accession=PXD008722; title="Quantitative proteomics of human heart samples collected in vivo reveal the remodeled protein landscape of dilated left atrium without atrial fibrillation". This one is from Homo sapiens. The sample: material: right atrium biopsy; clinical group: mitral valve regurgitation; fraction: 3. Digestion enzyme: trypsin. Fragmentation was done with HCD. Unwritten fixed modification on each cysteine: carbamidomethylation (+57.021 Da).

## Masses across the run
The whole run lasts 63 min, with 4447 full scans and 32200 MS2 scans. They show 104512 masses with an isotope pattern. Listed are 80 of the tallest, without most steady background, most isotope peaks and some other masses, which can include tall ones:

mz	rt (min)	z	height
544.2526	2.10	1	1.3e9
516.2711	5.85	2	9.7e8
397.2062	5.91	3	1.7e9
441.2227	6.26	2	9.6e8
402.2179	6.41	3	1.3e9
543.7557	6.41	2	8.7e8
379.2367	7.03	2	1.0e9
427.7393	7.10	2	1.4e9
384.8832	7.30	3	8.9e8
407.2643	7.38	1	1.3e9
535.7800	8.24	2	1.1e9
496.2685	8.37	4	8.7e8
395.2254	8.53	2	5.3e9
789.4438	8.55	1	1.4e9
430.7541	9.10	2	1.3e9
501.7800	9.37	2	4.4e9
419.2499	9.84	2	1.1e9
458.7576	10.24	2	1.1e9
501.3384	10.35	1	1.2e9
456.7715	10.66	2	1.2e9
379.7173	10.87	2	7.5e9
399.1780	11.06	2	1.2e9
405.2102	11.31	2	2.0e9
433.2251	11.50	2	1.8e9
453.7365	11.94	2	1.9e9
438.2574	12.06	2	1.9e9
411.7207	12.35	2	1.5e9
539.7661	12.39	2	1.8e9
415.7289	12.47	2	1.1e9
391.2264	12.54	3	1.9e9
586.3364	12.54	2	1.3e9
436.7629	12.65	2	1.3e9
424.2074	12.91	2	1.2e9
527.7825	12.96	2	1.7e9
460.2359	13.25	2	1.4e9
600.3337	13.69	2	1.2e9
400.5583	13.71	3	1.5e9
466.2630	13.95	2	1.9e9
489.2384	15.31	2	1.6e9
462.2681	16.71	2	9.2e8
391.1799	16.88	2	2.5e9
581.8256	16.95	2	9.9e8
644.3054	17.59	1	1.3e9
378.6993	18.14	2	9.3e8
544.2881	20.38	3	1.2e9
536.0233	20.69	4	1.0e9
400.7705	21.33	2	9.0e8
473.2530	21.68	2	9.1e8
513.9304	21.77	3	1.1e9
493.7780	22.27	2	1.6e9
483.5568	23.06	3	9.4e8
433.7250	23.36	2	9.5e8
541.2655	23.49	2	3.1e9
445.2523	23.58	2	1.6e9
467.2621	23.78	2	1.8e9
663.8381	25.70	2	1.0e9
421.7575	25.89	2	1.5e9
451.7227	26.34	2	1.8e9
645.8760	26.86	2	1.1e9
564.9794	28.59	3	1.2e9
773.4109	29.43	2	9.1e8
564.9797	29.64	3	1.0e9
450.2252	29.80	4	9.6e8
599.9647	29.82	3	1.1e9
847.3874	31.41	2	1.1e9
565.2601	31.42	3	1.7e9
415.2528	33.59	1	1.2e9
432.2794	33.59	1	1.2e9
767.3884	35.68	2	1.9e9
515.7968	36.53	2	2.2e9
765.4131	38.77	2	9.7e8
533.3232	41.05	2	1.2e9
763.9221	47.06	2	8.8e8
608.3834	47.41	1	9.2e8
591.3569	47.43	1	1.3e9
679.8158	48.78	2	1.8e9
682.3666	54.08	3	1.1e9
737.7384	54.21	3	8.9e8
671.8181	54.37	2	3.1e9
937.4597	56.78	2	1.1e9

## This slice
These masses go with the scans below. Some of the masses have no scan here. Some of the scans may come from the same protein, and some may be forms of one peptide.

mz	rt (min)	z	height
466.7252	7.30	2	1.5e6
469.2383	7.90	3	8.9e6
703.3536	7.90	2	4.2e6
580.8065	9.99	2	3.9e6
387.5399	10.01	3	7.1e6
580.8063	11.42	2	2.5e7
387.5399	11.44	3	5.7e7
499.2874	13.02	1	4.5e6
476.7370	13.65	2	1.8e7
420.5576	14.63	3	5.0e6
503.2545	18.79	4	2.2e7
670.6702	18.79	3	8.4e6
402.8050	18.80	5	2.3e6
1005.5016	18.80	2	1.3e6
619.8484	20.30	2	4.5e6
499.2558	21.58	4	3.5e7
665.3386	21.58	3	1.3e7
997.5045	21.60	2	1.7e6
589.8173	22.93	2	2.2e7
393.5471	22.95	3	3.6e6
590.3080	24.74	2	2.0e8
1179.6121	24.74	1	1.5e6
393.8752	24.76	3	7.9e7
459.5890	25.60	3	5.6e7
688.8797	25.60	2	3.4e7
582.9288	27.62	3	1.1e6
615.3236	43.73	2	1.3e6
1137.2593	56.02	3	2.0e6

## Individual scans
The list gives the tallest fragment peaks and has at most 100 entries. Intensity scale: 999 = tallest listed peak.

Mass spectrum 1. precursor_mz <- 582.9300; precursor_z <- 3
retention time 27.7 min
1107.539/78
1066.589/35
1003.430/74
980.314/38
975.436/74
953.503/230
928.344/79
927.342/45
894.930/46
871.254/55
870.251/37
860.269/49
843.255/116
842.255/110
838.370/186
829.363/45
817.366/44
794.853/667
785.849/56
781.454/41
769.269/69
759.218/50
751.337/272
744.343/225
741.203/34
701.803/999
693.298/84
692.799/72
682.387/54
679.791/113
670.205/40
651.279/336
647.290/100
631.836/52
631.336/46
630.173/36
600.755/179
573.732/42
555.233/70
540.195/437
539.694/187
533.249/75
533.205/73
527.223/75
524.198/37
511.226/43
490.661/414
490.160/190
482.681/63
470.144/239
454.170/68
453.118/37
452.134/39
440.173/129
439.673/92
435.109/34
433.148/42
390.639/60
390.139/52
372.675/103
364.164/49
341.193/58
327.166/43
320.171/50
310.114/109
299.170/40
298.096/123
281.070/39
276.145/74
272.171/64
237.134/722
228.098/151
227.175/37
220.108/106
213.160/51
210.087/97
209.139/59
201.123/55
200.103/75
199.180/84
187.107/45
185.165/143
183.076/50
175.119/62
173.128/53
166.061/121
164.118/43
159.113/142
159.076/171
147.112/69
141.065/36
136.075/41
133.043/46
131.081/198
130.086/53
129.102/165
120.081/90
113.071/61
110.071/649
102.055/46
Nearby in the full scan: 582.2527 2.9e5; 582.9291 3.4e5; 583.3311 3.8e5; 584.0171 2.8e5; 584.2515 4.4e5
Peak identities: 175.12 y1 +R, 272.17 y2 +P, 533.25 y4 +TC, 647.29 y5 +N, 744.34 y6 +P, 372.68 y6^2+, 527.22 y9^2+ +TGE(+21.98), 600.76 y10^2+ +F, 651.28 y11^2+ +T, 701.80 y12^2+ +T, 751.34 y13^2+ +V, 794.85 y14^2+ +S, 838.37 y15^2+ +S, 159.08 b2 +AS, 1003.43 b10, 364.16 y6-NH3^2+, 439.67 y7-NH3^2+, 692.80 y12-H2O^2+, 785.85 y14-H2O^2+, 829.36 y15-H2O^2+, 141.07 b2-H2O, 228.10 b3-H2O, 327.17 b4-H2O, 131.08 a2, 975.44 a10, 120.08 immonium F, 133.04 immonium C(cam), 693.30 y12-H2O^2+ M+1
Hits:
- ASSVTTFTGEPNTCPR + a sodium ion in place of a proton (+21.982 Da) (site open) - fairly confident, 90%
Protein: Cysteine-rich protein 2 (CRIP2, P52943)

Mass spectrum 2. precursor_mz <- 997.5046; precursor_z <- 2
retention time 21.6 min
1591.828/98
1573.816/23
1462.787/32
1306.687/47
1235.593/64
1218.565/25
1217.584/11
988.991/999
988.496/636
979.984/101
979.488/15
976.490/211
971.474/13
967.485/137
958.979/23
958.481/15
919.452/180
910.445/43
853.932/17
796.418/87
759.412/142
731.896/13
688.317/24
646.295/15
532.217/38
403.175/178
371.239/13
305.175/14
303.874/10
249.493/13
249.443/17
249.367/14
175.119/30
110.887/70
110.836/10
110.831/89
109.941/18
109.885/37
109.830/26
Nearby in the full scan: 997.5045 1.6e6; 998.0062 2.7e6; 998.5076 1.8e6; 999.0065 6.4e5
Peak identities: 175.12 y1 +R, 371.24 y3 +PV, 759.41 y6 +PQY, 1306.69 y11, 1462.79 y12 +R, 731.90 y12^2+, 1591.83 y13 +E, 796.42 y13^2+, 853.93 y14^2+ +D, 919.45 y15^2+ +M, 403.18 b3 +RMD, 532.22 b4 +E, 688.32 b5 +R, 1235.59 b10, 910.45 b15^2+, 1573.82 y13-H2O, 1217.58 b10-H2O, 1218.57 b10-NH3, 988.50 p-H2O^2+, 988.99 p-NH3^2+
Hits:
- RMDERPIHAEPQYPVR - confident, 99%
Protein: Cadherin-2 (CDH2, P19022)

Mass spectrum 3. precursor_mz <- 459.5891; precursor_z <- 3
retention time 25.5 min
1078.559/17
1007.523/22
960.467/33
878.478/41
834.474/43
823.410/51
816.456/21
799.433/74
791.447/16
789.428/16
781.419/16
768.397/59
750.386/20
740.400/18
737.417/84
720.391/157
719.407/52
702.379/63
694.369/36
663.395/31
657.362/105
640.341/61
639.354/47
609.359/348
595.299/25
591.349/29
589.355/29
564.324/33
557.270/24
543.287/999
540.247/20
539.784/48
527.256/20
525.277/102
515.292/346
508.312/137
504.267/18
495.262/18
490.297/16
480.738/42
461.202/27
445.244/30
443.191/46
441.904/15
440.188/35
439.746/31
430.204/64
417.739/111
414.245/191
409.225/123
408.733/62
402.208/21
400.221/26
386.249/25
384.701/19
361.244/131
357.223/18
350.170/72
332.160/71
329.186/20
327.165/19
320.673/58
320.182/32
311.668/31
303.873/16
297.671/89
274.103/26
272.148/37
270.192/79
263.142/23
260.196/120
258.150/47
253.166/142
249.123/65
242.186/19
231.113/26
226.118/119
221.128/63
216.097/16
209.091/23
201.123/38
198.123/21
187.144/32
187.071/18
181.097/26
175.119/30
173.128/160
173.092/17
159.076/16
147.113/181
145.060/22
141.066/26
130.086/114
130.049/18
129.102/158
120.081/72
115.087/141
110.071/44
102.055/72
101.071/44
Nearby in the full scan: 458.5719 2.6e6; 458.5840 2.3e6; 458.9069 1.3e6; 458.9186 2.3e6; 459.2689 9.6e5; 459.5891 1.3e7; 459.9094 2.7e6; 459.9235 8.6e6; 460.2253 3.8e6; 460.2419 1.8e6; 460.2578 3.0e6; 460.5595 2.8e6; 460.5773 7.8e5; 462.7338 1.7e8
Peak identities: 147.11 y1 +K, 260.20 y2 +L, 361.24 y3 +T, 508.31 y4 +F, 609.36 y5 +T, 737.42 y6 +Q, 834.47 y7 +P, 417.74 y7^2+, 270.19 b2 +LR, 357.22 b3 +S, 414.25 b4 +G, 543.29 b5 +E, 272.15 b5^2+, 640.34 b6 +P, 320.67 b6^2+, 768.40 b7 +Q, 384.70 b7^2+, 129.10 y1-H2O, 130.09 y1-NH3, 242.19 y2-H2O, 490.30 y4-H2O, 591.35 y5-H2O, 719.41 y6-H2O, 720.39 y6-NH3, 816.46 y7-H2O, 408.73 y7-H2O^2+, 409.23 y7-NH3^2+, 253.17 b2-NH3, 525.28 b5-H2O, 263.14 b5-H2O^2+, 311.67 b6-H2O^2+, 750.39 b7-H2O, 386.25 a4, 515.29 a5, 740.40 a7, 145.06 int SG, 159.08 int GE-CO, 187.07 int GE, 198.12 int PQ-CO, 221.13 int TF-CO, 226.12 int PQ, 231.11 int TF-H2O, 249.12 int TF, 274.10 int SGE, 327.17 int PQT, 332.16 int TFT-H2O, 350.17 int TFT, 430.20 int RSGE, 101.07 immonium Q, 102.06 immonium E, 120.08 immonium F
Hits:
- LRSGEPQTFTLK - confident, 99%
Protein: Integrin beta-1 (ITGB1, P05556)

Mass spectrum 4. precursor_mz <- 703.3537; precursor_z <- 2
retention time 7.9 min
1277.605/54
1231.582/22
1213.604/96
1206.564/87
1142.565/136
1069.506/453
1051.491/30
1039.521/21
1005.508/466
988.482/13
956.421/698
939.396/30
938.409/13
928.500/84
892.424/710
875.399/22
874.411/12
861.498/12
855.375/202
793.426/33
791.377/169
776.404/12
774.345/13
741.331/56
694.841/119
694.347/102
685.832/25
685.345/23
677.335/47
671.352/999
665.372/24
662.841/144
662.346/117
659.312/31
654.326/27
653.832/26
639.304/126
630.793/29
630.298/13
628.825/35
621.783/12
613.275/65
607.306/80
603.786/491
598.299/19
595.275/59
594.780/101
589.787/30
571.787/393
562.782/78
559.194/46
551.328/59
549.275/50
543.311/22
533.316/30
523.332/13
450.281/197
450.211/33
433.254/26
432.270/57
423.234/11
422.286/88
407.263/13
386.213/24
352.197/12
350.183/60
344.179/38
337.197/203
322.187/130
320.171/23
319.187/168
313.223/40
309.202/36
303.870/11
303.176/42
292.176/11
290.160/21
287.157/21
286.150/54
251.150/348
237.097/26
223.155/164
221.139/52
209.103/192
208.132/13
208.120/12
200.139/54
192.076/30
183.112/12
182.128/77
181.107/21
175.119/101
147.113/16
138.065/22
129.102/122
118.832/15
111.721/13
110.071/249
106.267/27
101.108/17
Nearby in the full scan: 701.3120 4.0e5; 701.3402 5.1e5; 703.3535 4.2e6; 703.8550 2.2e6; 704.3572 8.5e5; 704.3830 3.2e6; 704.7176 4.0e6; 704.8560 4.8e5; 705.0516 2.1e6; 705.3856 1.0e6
Peak identities: 175.12 y1 +R, 303.18 y2 +Q, 450.21 y3 +M(+15.99), 613.28 y4 +Y, 741.33 y5 +Q, 855.38 y6 +N, 956.42 y7 +T, 1069.51 y8 +L, 1206.56 y9 +H, 603.79 y9^2+, 1277.61 y10 +A, 639.30 y10^2+, 200.14 b2 +KA, 337.20 b3 +H, 450.28 b4 +L, 551.33 b5 +T, 665.37 b6 +N, 793.43 b7 +Q, 1231.58 b10 +YM(+15.99)Q, 286.15 y2-NH3, 386.21 y3-CH4SO, 549.28 y4-CH4SO, 677.34 y5-CH4SO, 791.38 y6-CH4SO, 892.42 y7-CH4SO, 938.41 y7-H2O, 939.40 y7-NH3, 1005.51 y8-CH4SO, 1051.49 y8-H2O, 1142.57 y9-CH4SO, 571.79 y9-CH4SO^2+, 594.78 y9-H2O^2+, 595.28 y9-NH3^2+, 1213.60 y10-CH4SO, 607.31 y10-CH4SO^2+, 630.30 y10-H2O^2+, 630.79 y10-NH3^2+, 182.13 b2-H2O, 183.11 b2-NH3, 319.19 b3-H2O, 320.17 b3-NH3, 432.27 b4-H2O, 433.25 b4-NH3, 533.32 b5-H2O, 776.40 b7-NH3, 101.11 a1, 309.20 a3, 422.29 a4, 523.33 a5, 671.35 p-CH4SO^2+, 694.35 p-H2O^2+, 694.84 p-NH3^2+, 181.11 int AH-CO, 209.10 int AH, 223.16 int HL-CO, 251.15 int HL, 322.19 int AHL, 352.20 int HLT, 423.23 int AHLT, 110.07 immonium H
Hits:
- KAHLTNQYM(+15.99)QR - confident, 99%
Protein: Polyadenylate-binding protein 4 (PABPC4, Q13310)

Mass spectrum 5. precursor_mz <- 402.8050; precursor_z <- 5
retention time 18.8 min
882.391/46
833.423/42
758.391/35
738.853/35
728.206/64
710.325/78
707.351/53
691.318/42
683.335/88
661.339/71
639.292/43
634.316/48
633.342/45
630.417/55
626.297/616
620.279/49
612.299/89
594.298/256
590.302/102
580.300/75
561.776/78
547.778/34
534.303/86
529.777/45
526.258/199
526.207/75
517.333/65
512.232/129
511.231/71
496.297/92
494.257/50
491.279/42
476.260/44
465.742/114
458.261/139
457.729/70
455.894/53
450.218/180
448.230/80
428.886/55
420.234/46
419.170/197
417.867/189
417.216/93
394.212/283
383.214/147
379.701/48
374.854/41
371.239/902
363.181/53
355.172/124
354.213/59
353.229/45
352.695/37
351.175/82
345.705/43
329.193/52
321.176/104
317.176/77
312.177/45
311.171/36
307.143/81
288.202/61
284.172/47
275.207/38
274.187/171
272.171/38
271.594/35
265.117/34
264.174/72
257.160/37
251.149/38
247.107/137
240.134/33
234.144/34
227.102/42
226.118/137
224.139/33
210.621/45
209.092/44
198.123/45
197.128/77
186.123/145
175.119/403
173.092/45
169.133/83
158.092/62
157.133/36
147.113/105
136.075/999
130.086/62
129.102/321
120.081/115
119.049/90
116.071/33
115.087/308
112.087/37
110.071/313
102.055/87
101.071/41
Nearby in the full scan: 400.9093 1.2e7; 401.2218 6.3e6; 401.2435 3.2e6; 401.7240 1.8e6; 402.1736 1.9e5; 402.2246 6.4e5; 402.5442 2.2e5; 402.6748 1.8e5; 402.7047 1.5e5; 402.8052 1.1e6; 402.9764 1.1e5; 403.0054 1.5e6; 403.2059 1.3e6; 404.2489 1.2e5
Relative to scan 2, the neutral mass is about 15.99 Da heavier. Recurring here: scan 2's y1 and y3. Moved by the same mass: scan 2's b3 to 419.17.
Peak identities: 175.12 y1 +R, 274.19 y2 +V, 371.24 y3 +P, 186.12 y3^2+, 534.30 y4 +Y, 419.17 b3 +RM(+15.99)D, 457.73 b7^2+, 526.26 b8^2+ +H, 351.18 b8^3+, 561.78 b9^2+ +A, 374.85 b9^3+, 626.30 b10^2+ +E, 417.87 b10^3+, 450.22 b11^3+ +P, 738.85 b12^2+ +Q, 158.09 y1-NH3, 257.16 y2-NH3, 353.23 y3-H2O, 354.21 y3-NH3, 355.17 b3-CH4SO, 169.13 int PV-CO, 197.13 int PV, 198.12 int PQ-CO, 209.09 int EP-H2O, 226.12 int PQ, 227.10 int EP, 251.15 int IH, 101.07 immonium Q, 102.06 immonium E, 110.07 immonium H, 112.09 immonium R-NH3, 136.08 immonium Y
Hits:
- RM(+15.99)DERPIHAEPQYPVR - confident, 99%
Protein: Cadherin-2 (CDH2, P19022)

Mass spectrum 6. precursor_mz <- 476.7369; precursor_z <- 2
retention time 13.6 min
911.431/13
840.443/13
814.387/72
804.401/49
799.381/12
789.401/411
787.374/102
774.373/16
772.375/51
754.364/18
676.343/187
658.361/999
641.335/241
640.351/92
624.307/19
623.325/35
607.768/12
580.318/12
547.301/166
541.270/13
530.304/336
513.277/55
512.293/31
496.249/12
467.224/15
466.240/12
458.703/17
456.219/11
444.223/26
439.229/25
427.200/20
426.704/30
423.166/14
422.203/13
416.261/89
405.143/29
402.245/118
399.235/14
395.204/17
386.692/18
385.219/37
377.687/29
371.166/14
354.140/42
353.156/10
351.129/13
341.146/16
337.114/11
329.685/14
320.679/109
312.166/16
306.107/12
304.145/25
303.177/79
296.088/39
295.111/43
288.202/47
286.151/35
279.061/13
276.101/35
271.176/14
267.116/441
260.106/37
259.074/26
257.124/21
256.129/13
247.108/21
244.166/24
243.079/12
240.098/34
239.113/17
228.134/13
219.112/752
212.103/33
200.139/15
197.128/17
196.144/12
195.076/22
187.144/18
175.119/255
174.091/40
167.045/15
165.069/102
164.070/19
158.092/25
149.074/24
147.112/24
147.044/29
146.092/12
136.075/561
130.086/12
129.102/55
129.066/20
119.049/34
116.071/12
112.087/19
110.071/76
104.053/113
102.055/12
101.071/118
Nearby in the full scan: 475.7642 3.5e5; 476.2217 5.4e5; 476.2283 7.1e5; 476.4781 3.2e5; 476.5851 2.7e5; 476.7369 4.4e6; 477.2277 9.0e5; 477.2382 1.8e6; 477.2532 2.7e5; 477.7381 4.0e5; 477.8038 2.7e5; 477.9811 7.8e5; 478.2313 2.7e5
Peak identities: 175.12 y1 +R, 288.20 y2 +I, 402.25 y3 +N, 530.30 y4 +Q, 658.36 y5 +Q, 329.69 y5^2+, 789.40 y6 +M, 395.20 y6^2+, 295.11 b2 +YM, 423.17 b3 +Q, 158.09 y1-NH3, 271.18 y2-NH3, 385.22 y3-NH3, 512.29 y4-H2O, 513.28 y4-NH3, 641.34 y5-NH3, 772.38 y6-NH3, 386.69 y6-NH3^2+, 267.12 a2, 200.14 int NI-CO, 228.13 int NI, 257.12 int QQ, 260.11 int MQ, 371.17 int QQN, 101.07 immonium Q, 104.05 immonium M, 112.09 immonium R-NH3, 136.08 immonium Y
Hits:
- YMQQNIR - confident, 99%
Protein: Cadherin-2 (CDH2, P19022)

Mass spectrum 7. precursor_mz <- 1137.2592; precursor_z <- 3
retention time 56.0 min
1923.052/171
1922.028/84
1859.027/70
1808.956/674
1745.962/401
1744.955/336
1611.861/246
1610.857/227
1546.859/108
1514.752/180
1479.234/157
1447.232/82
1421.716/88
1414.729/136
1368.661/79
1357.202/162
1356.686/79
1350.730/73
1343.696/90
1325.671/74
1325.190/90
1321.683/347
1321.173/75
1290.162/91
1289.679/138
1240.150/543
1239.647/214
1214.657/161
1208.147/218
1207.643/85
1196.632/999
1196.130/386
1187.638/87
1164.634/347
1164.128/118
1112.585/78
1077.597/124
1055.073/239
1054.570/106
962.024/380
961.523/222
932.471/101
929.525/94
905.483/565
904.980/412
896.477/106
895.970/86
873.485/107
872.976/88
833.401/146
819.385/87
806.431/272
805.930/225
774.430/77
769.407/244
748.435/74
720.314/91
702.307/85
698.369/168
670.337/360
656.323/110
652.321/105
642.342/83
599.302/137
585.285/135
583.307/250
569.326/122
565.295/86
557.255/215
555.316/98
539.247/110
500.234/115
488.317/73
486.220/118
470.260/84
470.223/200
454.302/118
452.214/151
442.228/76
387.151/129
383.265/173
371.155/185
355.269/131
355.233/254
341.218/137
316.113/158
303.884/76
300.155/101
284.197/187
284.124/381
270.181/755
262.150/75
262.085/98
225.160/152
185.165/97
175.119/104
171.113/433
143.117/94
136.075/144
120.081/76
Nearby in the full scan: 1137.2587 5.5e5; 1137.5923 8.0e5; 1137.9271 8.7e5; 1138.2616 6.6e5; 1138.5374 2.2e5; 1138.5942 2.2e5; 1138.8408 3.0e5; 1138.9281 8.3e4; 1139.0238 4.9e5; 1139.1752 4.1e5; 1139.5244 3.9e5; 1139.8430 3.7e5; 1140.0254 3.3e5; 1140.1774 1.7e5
Peak identities: 175.12 y1 +R, 262.15 y2 +S, 488.32 y4 +LL, 748.44 y6 +LM(+15.99), 1077.60 y9 +SLE, 1214.66 y10 +H, 1343.70 y11 +E, 1414.73 y12 +A, 1610.86 y14 +PV, 805.93 y14^2+, 1808.96 y16 +PT, 904.98 y16^2+, 1922.03 y17 +L, 961.52 y17^2+, 1054.57 y19^2+ +SV, 1196.13 y22^2+ +PAD, 1239.65 y23^2+ +S, 1321.17 y24^2+ +Y, 1356.69 y25^2+ +A, 171.11 b2 +VA, 270.18 b3 +V, 383.27 b4 +I, 454.30 b5 +A, 569.33 b6 +D, 698.37 b7 +E, 769.41 b8 +A, 932.47 b9 +Y, 1196.63 y10-H2O, 1350.73 y12-CH4SO, 1546.86 y14-CH4SO, 1744.96 y16-CH4SO, 872.98 y16-CH4SO^2+, 895.97 y16-H2O^2+, 929.53 y17-CH4SO^2+, 1164.13 y22-CH4SO^2+, 1207.64 y23-CH4SO^2+, 143.12 a2, 355.27 a4, 284.12 int PAD, 284.20 int AVI, 300.16 int IAD, 316.11 int ADE, 355.23 int AVIA, 371.16 int SPAD, 387.15 int ADEA, 470.22 int PADSV, 583.31 int PADSVL, 136.08 immonium Y, 806.43 y14^2+ M+1, 873.49 y16-CH4SO^2+ M+1, 896.48 y16-H2O^2+ M+1, 905.48 y16^2+ M+1, 962.02 y17^2+ M+1, 1055.07 y19^2+ M+1, 1208.15 y23-CH4SO^2+ M+1, 1240.15 y23^2+ M+1, 1611.86 y14 M+1, 1745.96 y16-CH4SO M+1
Hits:
- VAVIADEAYSPADSVLPTPVAEHSLELM(+15.99)LLSR - confident, 99%
Protein: FERM domain-containing protein 5 (FRMD5, Q7Z6J6)

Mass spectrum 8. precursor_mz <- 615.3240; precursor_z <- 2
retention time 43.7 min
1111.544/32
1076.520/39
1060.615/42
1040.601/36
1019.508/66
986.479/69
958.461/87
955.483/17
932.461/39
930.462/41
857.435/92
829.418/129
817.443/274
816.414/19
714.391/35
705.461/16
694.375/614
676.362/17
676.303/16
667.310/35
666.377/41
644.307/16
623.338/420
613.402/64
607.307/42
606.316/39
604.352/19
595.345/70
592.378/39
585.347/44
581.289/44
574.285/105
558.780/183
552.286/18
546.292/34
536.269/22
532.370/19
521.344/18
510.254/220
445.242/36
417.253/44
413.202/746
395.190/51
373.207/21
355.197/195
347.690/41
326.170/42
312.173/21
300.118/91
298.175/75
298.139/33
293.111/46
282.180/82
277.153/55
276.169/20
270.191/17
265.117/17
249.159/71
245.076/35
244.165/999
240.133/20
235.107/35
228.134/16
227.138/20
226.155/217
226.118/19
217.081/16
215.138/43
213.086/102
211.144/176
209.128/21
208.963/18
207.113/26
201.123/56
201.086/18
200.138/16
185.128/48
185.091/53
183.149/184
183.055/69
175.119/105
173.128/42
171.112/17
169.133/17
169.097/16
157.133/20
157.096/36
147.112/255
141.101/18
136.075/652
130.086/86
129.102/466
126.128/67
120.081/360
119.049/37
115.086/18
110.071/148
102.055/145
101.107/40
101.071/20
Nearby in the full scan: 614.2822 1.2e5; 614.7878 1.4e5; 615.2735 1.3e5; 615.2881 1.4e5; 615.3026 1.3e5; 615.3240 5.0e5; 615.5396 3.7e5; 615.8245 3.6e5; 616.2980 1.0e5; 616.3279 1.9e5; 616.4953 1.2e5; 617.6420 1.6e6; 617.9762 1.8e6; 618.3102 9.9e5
Peak identities: 147.11 y1 +K, 817.44 y7, 932.46 y8 +D, 558.78 y10^2+ +PS, 211.14 b2 +LP, 298.18 b3 +S, 413.20 b4 +D, 510.25 b5 +P, 129.10 y1-H2O, 130.09 y1-NH3, 395.19 b4-H2O, 183.15 a2, 606.32 p-H2O^2+, 300.12 int PSD, 101.07 immonium Q, 101.11 immonium K, 102.06 immonium E
Hits:
- LPSDPQESTKK - tentative, 45%
- another sequence or form - tentative, 55%
Protein: BCL-6 corepressor-like protein 1 (BCORL1, Q5H9F3), if the peptide is right

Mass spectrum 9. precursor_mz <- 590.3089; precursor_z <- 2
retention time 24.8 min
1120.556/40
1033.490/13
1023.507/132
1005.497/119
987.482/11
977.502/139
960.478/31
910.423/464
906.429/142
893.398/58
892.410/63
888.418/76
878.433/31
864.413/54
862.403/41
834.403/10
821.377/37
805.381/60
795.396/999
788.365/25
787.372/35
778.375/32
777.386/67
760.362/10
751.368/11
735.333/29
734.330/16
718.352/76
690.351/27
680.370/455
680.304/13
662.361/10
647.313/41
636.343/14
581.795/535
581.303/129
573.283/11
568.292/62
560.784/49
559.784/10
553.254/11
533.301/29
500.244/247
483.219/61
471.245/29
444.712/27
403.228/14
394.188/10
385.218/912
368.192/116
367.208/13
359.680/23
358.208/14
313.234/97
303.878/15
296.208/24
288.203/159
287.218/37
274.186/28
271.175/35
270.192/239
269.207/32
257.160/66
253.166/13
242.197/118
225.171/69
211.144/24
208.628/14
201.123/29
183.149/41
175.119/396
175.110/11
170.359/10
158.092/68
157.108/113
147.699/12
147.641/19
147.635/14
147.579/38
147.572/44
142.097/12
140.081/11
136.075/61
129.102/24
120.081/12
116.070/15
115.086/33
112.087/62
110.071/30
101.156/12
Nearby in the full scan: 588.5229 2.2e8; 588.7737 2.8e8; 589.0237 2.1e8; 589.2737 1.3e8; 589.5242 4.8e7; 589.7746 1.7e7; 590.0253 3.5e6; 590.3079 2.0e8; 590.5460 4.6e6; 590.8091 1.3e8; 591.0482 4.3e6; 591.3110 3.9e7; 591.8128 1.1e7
Peak identities: 175.12 y1 +R, 274.19 y2 +V, 533.30 y5 +AST, 680.37 y6 +F, 795.40 y7 +D, 910.42 y8 +N(+0.98), 1023.51 y9 +L, 270.19 b2 +RL, 385.22 b3 +N(+0.98), 500.24 b4 +D, 647.31 b5 +F, 718.35 b6 +A, 359.68 b6^2+, 805.38 b7 +S, 906.43 b8 +T, 1005.50 b9 +V, 157.11 y1-H2O, 158.09 y1-NH3, 257.16 y2-NH3, 358.21 y3-NH3, 662.36 y6-H2O, 777.39 y7-H2O, 778.38 y7-NH3, 892.41 y8-H2O, 893.40 y8-NH3, 253.17 b2-NH3, 367.21 b3-H2O, 368.19 b3-NH3, 483.22 b4-NH3, 787.37 b7-H2O, 394.19 b7-H2O^2+, 888.42 b8-H2O, 444.71 b8-H2O^2+, 987.48 b9-H2O, 242.20 a2, 690.35 a6, 878.43 a8, 977.50 a9, 581.30 p-H2O^2+, 581.80 p-NH3^2+, 201.12 int TV, 112.09 immonium R-NH3, 120.08 immonium F
Hits:
- RLN(+0.98)DFASTVR - confident, 99%
Protein: Cytochrome c oxidase subunit 5A, mitochondrial (COX5A, P20674)

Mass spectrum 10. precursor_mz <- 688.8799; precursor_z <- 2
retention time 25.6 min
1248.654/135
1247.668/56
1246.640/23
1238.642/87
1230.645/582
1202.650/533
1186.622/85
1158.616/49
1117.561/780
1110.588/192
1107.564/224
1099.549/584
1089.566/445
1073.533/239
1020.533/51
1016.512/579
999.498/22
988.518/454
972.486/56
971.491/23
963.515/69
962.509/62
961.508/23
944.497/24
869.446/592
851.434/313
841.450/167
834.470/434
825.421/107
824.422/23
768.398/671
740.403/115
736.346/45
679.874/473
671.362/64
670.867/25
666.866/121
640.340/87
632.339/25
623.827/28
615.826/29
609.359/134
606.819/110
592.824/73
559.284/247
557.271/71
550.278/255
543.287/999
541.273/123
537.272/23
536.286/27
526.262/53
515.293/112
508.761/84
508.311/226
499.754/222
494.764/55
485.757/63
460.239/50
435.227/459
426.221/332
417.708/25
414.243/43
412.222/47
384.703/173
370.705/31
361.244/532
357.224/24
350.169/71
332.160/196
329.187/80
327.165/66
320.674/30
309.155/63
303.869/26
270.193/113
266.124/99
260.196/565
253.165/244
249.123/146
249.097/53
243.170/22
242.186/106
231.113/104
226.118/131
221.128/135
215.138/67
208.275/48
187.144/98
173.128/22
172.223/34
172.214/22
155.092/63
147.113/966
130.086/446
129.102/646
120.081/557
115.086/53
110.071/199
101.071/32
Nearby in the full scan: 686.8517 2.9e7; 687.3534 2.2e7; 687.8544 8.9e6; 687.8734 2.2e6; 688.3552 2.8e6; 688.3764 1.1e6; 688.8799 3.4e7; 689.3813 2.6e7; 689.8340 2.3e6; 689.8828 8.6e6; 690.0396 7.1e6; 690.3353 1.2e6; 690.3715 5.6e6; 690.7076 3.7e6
Same neutral mass as scan 3, in a different charge state and at about the same time. Recurring here: that scan's b7, b7^2+, y1, y2, y3, y4, y5 and y7.
Peak identities: 147.11 y1 +K, 260.20 y2 +L, 361.24 y3 +T, 508.31 y4 +F, 609.36 y5 +T, 834.47 y7 +PQ, 963.52 y8 +E, 1020.53 y9 +G, 1107.56 y10 +S, 632.34 y11^2+ +R, 270.19 b2 +LR, 357.22 b3 +S, 414.24 b4 +G, 543.29 b5 +E, 640.34 b6 +P, 320.67 b6^2+, 768.40 b7 +Q, 384.70 b7^2+, 869.45 b8 +T, 435.23 b8^2+, 1016.51 b9 +F, 508.76 b9^2+, 1117.56 b10 +T, 559.28 b10^2+, 1230.65 b11 +L, 615.83 b11^2+, 129.10 y1-H2O, 130.09 y1-NH3, 242.19 y2-H2O, 243.17 y2-NH3, 1246.64 y11-NH3, 623.83 y11-NH3^2+, 253.17 b2-NH3, 526.26 b5-NH3, 851.43 b8-H2O, 426.22 b8-H2O^2+, 499.75 b9-H2O^2+, 1099.55 b10-H2O, 550.28 b10-H2O^2+, 606.82 b11-H2O^2+, 515.29 a5, 740.40 a7, 841.45 a8, 988.52 a9, 1089.57 a10, 1202.65 a11, 679.87 p-H2O^2+, 187.14 int TL-CO, 215.14 int TL, 221.13 int TF-CO, 226.12 int PQ, 231.11 int TF-H2O, 249.12 int TF, 309.16 int PQT-H2O, 327.17 int PQT, 332.16 int TFT-H2O, 350.17 int TFT, 101.07 immonium Q, 120.08 immonium F
Hits:
- LRSGEPQTFTLK - confident, 99%
Protein: Integrin beta-1 (ITGB1, P05556)

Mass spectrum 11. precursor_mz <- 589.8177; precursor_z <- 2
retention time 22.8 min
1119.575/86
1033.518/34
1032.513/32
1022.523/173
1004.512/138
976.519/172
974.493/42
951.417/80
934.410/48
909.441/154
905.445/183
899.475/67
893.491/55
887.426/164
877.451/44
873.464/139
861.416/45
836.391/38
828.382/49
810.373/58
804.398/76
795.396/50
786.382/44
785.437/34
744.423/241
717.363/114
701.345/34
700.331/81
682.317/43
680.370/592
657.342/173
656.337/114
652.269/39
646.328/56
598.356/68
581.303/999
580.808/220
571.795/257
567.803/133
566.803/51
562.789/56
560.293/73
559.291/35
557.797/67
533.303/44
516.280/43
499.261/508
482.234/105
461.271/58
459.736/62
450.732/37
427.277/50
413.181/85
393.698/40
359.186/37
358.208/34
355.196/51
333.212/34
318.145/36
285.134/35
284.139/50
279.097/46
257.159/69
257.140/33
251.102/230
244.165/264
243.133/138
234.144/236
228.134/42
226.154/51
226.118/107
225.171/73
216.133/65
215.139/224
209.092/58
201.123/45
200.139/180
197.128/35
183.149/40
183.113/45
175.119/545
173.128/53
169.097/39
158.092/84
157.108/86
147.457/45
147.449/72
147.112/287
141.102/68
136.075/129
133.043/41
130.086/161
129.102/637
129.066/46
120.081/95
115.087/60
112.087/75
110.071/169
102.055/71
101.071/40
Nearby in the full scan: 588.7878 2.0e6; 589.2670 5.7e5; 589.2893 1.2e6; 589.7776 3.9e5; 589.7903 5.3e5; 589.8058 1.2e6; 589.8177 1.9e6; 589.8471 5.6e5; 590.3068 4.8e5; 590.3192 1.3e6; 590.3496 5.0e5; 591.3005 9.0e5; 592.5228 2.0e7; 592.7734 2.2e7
Relative to scan 9, the neutral mass is about 0.98 Da lighter. Recurring here: scan 9's y1, y5, y6 and y7. Shifted by that mass, divided by the ion's charge: scan 9's b4 to 499.26, b5 to 646.33, b6 to 717.36, b6^2+ to 359.19, b7 to 804.40.
Peak identities: 175.12 y1 +R, 533.30 y5, 680.37 y6 +F, 795.40 y7 +D, 909.44 y8 +N, 1022.52 y9 +L, 499.26 b4, 646.33 b5 +F, 717.36 b6 +A, 359.19 b6^2+, 804.40 b7 +S, 905.45 b8 +T, 1004.51 b9 +V, 157.11 y1-H2O, 158.09 y1-NH3, 257.16 y2-NH3, 358.21 y3-NH3, 516.28 y5-NH3, 482.23 b4-NH3, 786.38 b7-H2O, 393.70 b7-H2O^2+, 887.43 b8-H2O, 877.45 a8, 976.52 a9, 580.81 p-H2O^2+, 581.30 p-NH3^2+, 173.13 int TV-CO, 183.11 int TV-H2O, 200.14 int LN-CO, 201.12 int TV, 228.13 int LN, 112.09 immonium R-NH3, 120.08 immonium F
Hits:
- RLNDFASTVR - confident, 99%
Protein: Cytochrome c oxidase subunit 5A, mitochondrial (COX5A, P20674)

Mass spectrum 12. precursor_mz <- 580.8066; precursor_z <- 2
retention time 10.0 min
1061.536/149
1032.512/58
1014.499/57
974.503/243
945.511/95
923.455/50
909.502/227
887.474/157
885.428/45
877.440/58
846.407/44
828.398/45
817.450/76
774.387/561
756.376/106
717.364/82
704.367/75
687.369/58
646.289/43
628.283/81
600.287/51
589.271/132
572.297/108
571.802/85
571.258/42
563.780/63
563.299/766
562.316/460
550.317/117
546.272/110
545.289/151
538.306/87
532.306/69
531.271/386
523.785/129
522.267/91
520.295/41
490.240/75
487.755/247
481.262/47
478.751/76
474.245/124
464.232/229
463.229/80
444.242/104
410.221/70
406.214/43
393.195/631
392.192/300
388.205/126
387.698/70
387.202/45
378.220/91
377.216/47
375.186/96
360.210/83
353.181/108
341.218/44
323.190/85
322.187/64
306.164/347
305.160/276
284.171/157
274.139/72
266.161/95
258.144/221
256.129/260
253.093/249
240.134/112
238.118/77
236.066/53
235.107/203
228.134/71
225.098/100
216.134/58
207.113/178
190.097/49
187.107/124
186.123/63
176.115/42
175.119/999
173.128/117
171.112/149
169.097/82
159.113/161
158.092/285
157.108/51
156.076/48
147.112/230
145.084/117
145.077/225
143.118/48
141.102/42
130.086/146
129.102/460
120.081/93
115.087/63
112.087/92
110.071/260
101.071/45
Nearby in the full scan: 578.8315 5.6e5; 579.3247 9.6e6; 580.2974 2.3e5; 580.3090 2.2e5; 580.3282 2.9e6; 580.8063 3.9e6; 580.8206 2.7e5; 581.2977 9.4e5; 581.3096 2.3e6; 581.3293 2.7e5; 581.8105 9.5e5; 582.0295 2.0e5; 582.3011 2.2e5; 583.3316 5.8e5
Peak identities: 147.11 y1 +K, 284.17 y2 +H, 474.25 y3 +W(+3.99), 589.27 y4 +D, 717.36 y5 +K, 774.39 y6 +G, 387.70 y6^2+, 887.47 y7 +L, 974.50 y8 +S, 487.76 y8^2+, 1061.54 y9 +S, 531.27 y9^2+, 187.11 b2 +VS, 274.14 b3 +S, 444.24 b5 +LG, 687.37 b7 +KD, 877.44 b8 +W(+3.99), 1014.50 b9 +H, 129.10 y1-H2O, 130.09 y1-NH3, 266.16 y2-H2O, 571.26 y4-H2O, 756.38 y6-H2O, 478.75 y8-H2O^2+, 522.27 y9-H2O^2+, 169.10 b2-H2O, 256.13 b3-H2O, 159.11 a2, 571.80 p-H2O^2+, 572.30 p-NH3^2+, 240.13 int SLG-H2O, 258.14 int SLG, 110.07 immonium H
Hits:
- VSSLGKDW(+3.99)HK - fairly confident, 90%
Protein: Cysteine-rich protein 2 (CRIP2, P52943)

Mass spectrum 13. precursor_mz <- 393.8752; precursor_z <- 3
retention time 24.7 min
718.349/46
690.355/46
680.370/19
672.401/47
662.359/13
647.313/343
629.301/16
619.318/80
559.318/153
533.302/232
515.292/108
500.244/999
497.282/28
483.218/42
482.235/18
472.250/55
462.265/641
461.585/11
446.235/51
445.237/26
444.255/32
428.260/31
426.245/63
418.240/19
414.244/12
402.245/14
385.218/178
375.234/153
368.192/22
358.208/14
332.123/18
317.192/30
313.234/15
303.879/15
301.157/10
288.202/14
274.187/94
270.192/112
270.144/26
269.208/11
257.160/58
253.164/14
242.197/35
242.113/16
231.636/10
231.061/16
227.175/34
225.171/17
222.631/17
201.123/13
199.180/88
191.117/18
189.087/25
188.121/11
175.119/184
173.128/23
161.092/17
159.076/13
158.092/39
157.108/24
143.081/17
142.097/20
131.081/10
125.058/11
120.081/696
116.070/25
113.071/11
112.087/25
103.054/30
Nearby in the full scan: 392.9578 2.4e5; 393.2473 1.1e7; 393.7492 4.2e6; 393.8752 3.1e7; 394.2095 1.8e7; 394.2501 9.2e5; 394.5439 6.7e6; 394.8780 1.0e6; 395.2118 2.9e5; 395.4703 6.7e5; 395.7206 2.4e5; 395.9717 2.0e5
Same neutral mass as scan 9, in a different charge state and at about the same time. Shared peaks include scan 9's b3, b4, b5, b6, y1, y2, y5 and y6.
Peak identities: 175.12 y1 +R, 274.19 y2 +V, 375.23 y3 +T, 188.12 y3^2+, 462.27 y4 +S, 231.64 y4^2+, 533.30 y5 +A, 680.37 y6 +F, 270.19 b2 +RL, 385.22 b3 +N(+0.98), 500.24 b4 +D, 647.31 b5 +F, 718.35 b6 +A, 157.11 y1-H2O, 158.09 y1-NH3, 257.16 y2-NH3, 358.21 y3-NH3, 444.26 y4-H2O, 445.24 y4-NH3, 222.63 y4-H2O^2+, 515.29 y5-H2O, 662.36 y6-H2O, 253.16 b2-NH3, 368.19 b3-NH3, 482.24 b4-H2O, 483.22 b4-NH3, 242.11 b4-NH3^2+, 629.30 b5-H2O, 242.20 a2, 472.25 a4, 619.32 a5, 690.36 a6, 131.08 int AS-CO, 159.08 int AS, 161.09 int ST-CO, 173.13 int TV-CO, 189.09 int ST, 201.12 int TV, 231.06 int N(+0.98)D, 112.09 immonium R-NH3, 120.08 immonium F
Hits:
- RLN(+0.98)DFASTVR - fairly confident, 90%
Protein: Cytochrome c oxidase subunit 5A, mitochondrial (COX5A, P20674)

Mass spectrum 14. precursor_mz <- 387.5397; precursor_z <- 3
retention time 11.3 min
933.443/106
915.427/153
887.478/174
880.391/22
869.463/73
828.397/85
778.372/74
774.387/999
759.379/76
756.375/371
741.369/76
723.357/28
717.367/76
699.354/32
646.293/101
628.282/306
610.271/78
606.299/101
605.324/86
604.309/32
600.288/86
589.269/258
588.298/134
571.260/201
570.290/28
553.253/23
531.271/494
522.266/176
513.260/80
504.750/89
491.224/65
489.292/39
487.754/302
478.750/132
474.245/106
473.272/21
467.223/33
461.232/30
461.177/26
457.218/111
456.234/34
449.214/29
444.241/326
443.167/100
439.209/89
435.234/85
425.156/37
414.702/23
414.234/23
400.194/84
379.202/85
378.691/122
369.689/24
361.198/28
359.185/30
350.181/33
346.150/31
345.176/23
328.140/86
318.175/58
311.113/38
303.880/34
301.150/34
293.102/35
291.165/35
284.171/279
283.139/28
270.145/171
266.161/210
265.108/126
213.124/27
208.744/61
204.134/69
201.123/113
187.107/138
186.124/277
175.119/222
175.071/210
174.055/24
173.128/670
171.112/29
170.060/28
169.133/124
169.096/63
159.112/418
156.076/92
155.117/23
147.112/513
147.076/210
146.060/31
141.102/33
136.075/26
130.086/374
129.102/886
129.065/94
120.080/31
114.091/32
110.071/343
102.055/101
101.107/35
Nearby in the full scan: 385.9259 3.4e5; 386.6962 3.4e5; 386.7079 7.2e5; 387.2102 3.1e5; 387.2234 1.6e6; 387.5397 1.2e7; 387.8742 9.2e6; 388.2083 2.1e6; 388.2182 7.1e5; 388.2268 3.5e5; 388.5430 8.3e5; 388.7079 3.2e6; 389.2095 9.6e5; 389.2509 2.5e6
The same neutral mass as scan 12, in a different charge state. Recurring here: that scan's y2, y3, y4, y5, y6, y7, y8^2+ and y9^2+.
Peak identities: 147.11 y1 +K, 284.17 y2 +H, 474.25 y3 +W(+3.99), 589.27 y4 +D, 717.37 y5 +K, 359.19 y5^2+, 774.39 y6 +G, 887.48 y7 +L, 487.75 y8^2+ +S, 531.27 y9^2+ +S, 187.11 b2 +VS, 444.24 b5 +SLG, 129.10 y1-H2O, 130.09 y1-NH3, 266.16 y2-H2O, 456.23 y3-H2O, 457.22 y3-NH3, 571.26 y4-H2O, 699.35 y5-H2O, 350.18 y5-H2O^2+, 756.38 y6-H2O, 378.69 y6-H2O^2+, 869.46 y7-H2O, 435.23 y7-H2O^2+, 478.75 y8-H2O^2+, 522.27 y9-H2O^2+, 169.10 b2-H2O, 159.11 a2, 147.08 int SS-CO, 171.11 int LG, 173.13 int SL-CO, 175.07 int SS, 186.12 int GK, 201.12 int SL, 301.15 int GKD, 328.14 int W(+3.99)H, 345.18 int SSLG, 414.23 int LGKD, 443.17 int DW(+3.99)H, 491.22 int GKDW(+3.99), 101.11 immonium K, 110.07 immonium H
Hits:
- VSSLGKDW(+3.99)HK - fairly confident, 90%
Protein: Cysteine-rich protein 2 (CRIP2, P52943)

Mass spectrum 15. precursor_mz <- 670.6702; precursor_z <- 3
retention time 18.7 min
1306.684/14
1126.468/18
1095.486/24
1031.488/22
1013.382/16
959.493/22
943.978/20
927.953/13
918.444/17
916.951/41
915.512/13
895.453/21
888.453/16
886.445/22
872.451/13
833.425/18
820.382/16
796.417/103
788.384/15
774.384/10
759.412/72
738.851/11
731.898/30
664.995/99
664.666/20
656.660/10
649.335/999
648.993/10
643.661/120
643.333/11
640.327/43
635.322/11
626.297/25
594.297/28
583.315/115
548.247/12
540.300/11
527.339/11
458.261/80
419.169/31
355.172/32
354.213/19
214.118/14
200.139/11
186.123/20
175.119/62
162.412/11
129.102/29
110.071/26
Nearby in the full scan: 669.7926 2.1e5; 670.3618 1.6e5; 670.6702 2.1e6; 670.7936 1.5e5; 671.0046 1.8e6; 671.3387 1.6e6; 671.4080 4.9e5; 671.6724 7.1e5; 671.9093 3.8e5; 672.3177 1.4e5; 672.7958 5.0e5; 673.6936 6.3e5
The same neutral mass as scan 5, in a different charge state and at about the same time. The peaks in common include that scan's b3, b10^2+, b12^2+, y1 and y3^2+.
Peak identities: 175.12 y1 +R, 186.12 y3^2+ +PV, 759.41 y6 +PQY, 888.45 y7 +E, 959.49 y8 +A, 1306.68 y11 +PIH, 731.90 y12^2+ +R, 796.42 y13^2+ +E, 419.17 b3 +RM(+15.99)D, 626.30 b10^2+, 738.85 b12^2+ +PQ, 820.38 b13^2+ +Y, 918.44 b15^2+ +PV, 354.21 y3-NH3, 355.17 b3-CH4SO, 649.34 p-CH4SO^3+, 664.67 p-H2O^3+, 665.00 p-NH3^3+, 110.07 immonium H
Hits:
- RM(+15.99)DERPIHAEPQYPVR - confident, 99%
Protein: Cadherin-2 (CDH2, P19022)

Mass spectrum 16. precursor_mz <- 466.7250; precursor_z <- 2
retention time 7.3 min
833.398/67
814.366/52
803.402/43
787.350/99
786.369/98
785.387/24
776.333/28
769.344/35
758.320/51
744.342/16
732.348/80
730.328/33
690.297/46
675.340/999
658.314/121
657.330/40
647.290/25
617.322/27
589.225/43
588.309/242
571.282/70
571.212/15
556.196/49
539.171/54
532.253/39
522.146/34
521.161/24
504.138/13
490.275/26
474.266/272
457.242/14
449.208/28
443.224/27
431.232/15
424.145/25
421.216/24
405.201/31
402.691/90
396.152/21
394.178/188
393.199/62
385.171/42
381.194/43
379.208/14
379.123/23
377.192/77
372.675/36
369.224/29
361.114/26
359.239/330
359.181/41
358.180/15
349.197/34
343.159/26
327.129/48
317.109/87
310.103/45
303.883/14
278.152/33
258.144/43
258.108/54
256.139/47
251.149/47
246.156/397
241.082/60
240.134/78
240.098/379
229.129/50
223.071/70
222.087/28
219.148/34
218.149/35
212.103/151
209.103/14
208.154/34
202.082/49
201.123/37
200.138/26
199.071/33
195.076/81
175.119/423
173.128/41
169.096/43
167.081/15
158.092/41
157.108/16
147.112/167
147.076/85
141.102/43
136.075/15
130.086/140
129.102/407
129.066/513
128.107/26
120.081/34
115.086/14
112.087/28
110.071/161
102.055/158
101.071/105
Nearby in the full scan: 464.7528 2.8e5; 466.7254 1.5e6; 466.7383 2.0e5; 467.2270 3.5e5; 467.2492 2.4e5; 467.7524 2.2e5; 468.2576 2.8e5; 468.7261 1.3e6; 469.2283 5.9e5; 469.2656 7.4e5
Peak identities: 175.12 y1 +R, 246.16 y2 +A, 359.24 y3 +I, 474.27 y4 +D, 588.31 y5 +N, 675.34 y6 +S, 803.40 y7 +Q, 258.11 b2 +EQ, 157.11 y1-H2O, 158.09 y1-NH3, 229.13 y2-NH3, 457.24 y4-NH3, 571.28 y5-NH3, 657.33 y6-H2O, 658.31 y6-NH3, 785.39 y7-H2O, 786.37 y7-NH3, 393.20 y7-H2O^2+, 240.10 b2-H2O, 241.08 b2-NH3, 327.13 b3-H2O, 556.20 b5-H2O, 102.06 a1, 202.08 int SN, 317.11 int SND, 343.16 int NDI, 101.07 immonium Q, 112.09 immonium R-NH3
Hits:
- EQSNDIAR - confident, 99%
Protein: Chromobox protein homolog 5 (CBX5, P45973)

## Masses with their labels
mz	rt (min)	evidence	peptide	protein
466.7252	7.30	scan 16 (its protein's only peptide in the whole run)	EQSNDIAR	CBX5 (rests on one peptide)
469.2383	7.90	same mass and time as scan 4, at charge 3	KAHLTNQYM(+15.99)QR	PABPC4
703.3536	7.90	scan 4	KAHLTNQYM(+15.99)QR	PABPC4
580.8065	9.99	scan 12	VSSLGKDW(+3.99)HK	CRIP2
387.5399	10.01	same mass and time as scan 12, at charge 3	VSSLGKDW(+3.99)HK	CRIP2
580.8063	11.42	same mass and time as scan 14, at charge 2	VSSLGKDW(+3.99)HK	CRIP2
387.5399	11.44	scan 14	VSSLGKDW(+3.99)HK	CRIP2
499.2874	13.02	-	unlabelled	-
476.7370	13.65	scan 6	YMQQNIR	CDH2
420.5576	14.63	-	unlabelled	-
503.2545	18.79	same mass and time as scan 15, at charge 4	RM(+15.99)DERPIHAEPQYPVR	CDH2
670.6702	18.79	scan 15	RM(+15.99)DERPIHAEPQYPVR	CDH2
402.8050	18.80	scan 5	RM(+15.99)DERPIHAEPQYPVR	CDH2
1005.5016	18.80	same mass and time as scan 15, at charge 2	RM(+15.99)DERPIHAEPQYPVR	CDH2
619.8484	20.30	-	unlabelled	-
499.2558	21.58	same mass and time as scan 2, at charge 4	RMDERPIHAEPQYPVR	CDH2
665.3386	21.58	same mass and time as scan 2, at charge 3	RMDERPIHAEPQYPVR	CDH2
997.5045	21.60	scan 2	RMDERPIHAEPQYPVR	CDH2
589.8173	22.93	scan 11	RLNDFASTVR	COX5A
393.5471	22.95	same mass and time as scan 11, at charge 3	RLNDFASTVR	COX5A
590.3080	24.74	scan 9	RLN(+0.98)DFASTVR	COX5A
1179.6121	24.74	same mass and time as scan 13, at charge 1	RLN(+0.98)DFASTVR	COX5A
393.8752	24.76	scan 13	RLN(+0.98)DFASTVR	COX5A
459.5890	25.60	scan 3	LRSGEPQTFTLK	ITGB1
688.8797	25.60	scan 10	LRSGEPQTFTLK	ITGB1
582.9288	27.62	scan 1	ASSVTTFTGEPNTCPR with a sodium ion in place of a proton (+21.982 Da); the site is not settled	CRIP2
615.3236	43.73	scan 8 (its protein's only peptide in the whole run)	LPSDPQESTKK (only a guess)	BCORL1, if the peptide is right (rests on one peptide)
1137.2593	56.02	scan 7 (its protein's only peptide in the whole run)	VAVIADEAYSPADSVLPTPVAEHSLELM(+15.99)LLSR	FRMD5 (rests on one peptide)

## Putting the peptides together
- Scans 1, 12 and 14: 2 peptides of Cysteine-rich protein 2 (CRIP2, P52943). These scans cover residues 18-27 and 113-128 of its 208 residues.
- Scans 2, 5, 6 and 15: 2 peptides of Cadherin-2 (CDH2, P19022). These scans cover residues 527-533 and 808-823 of its 906 residues.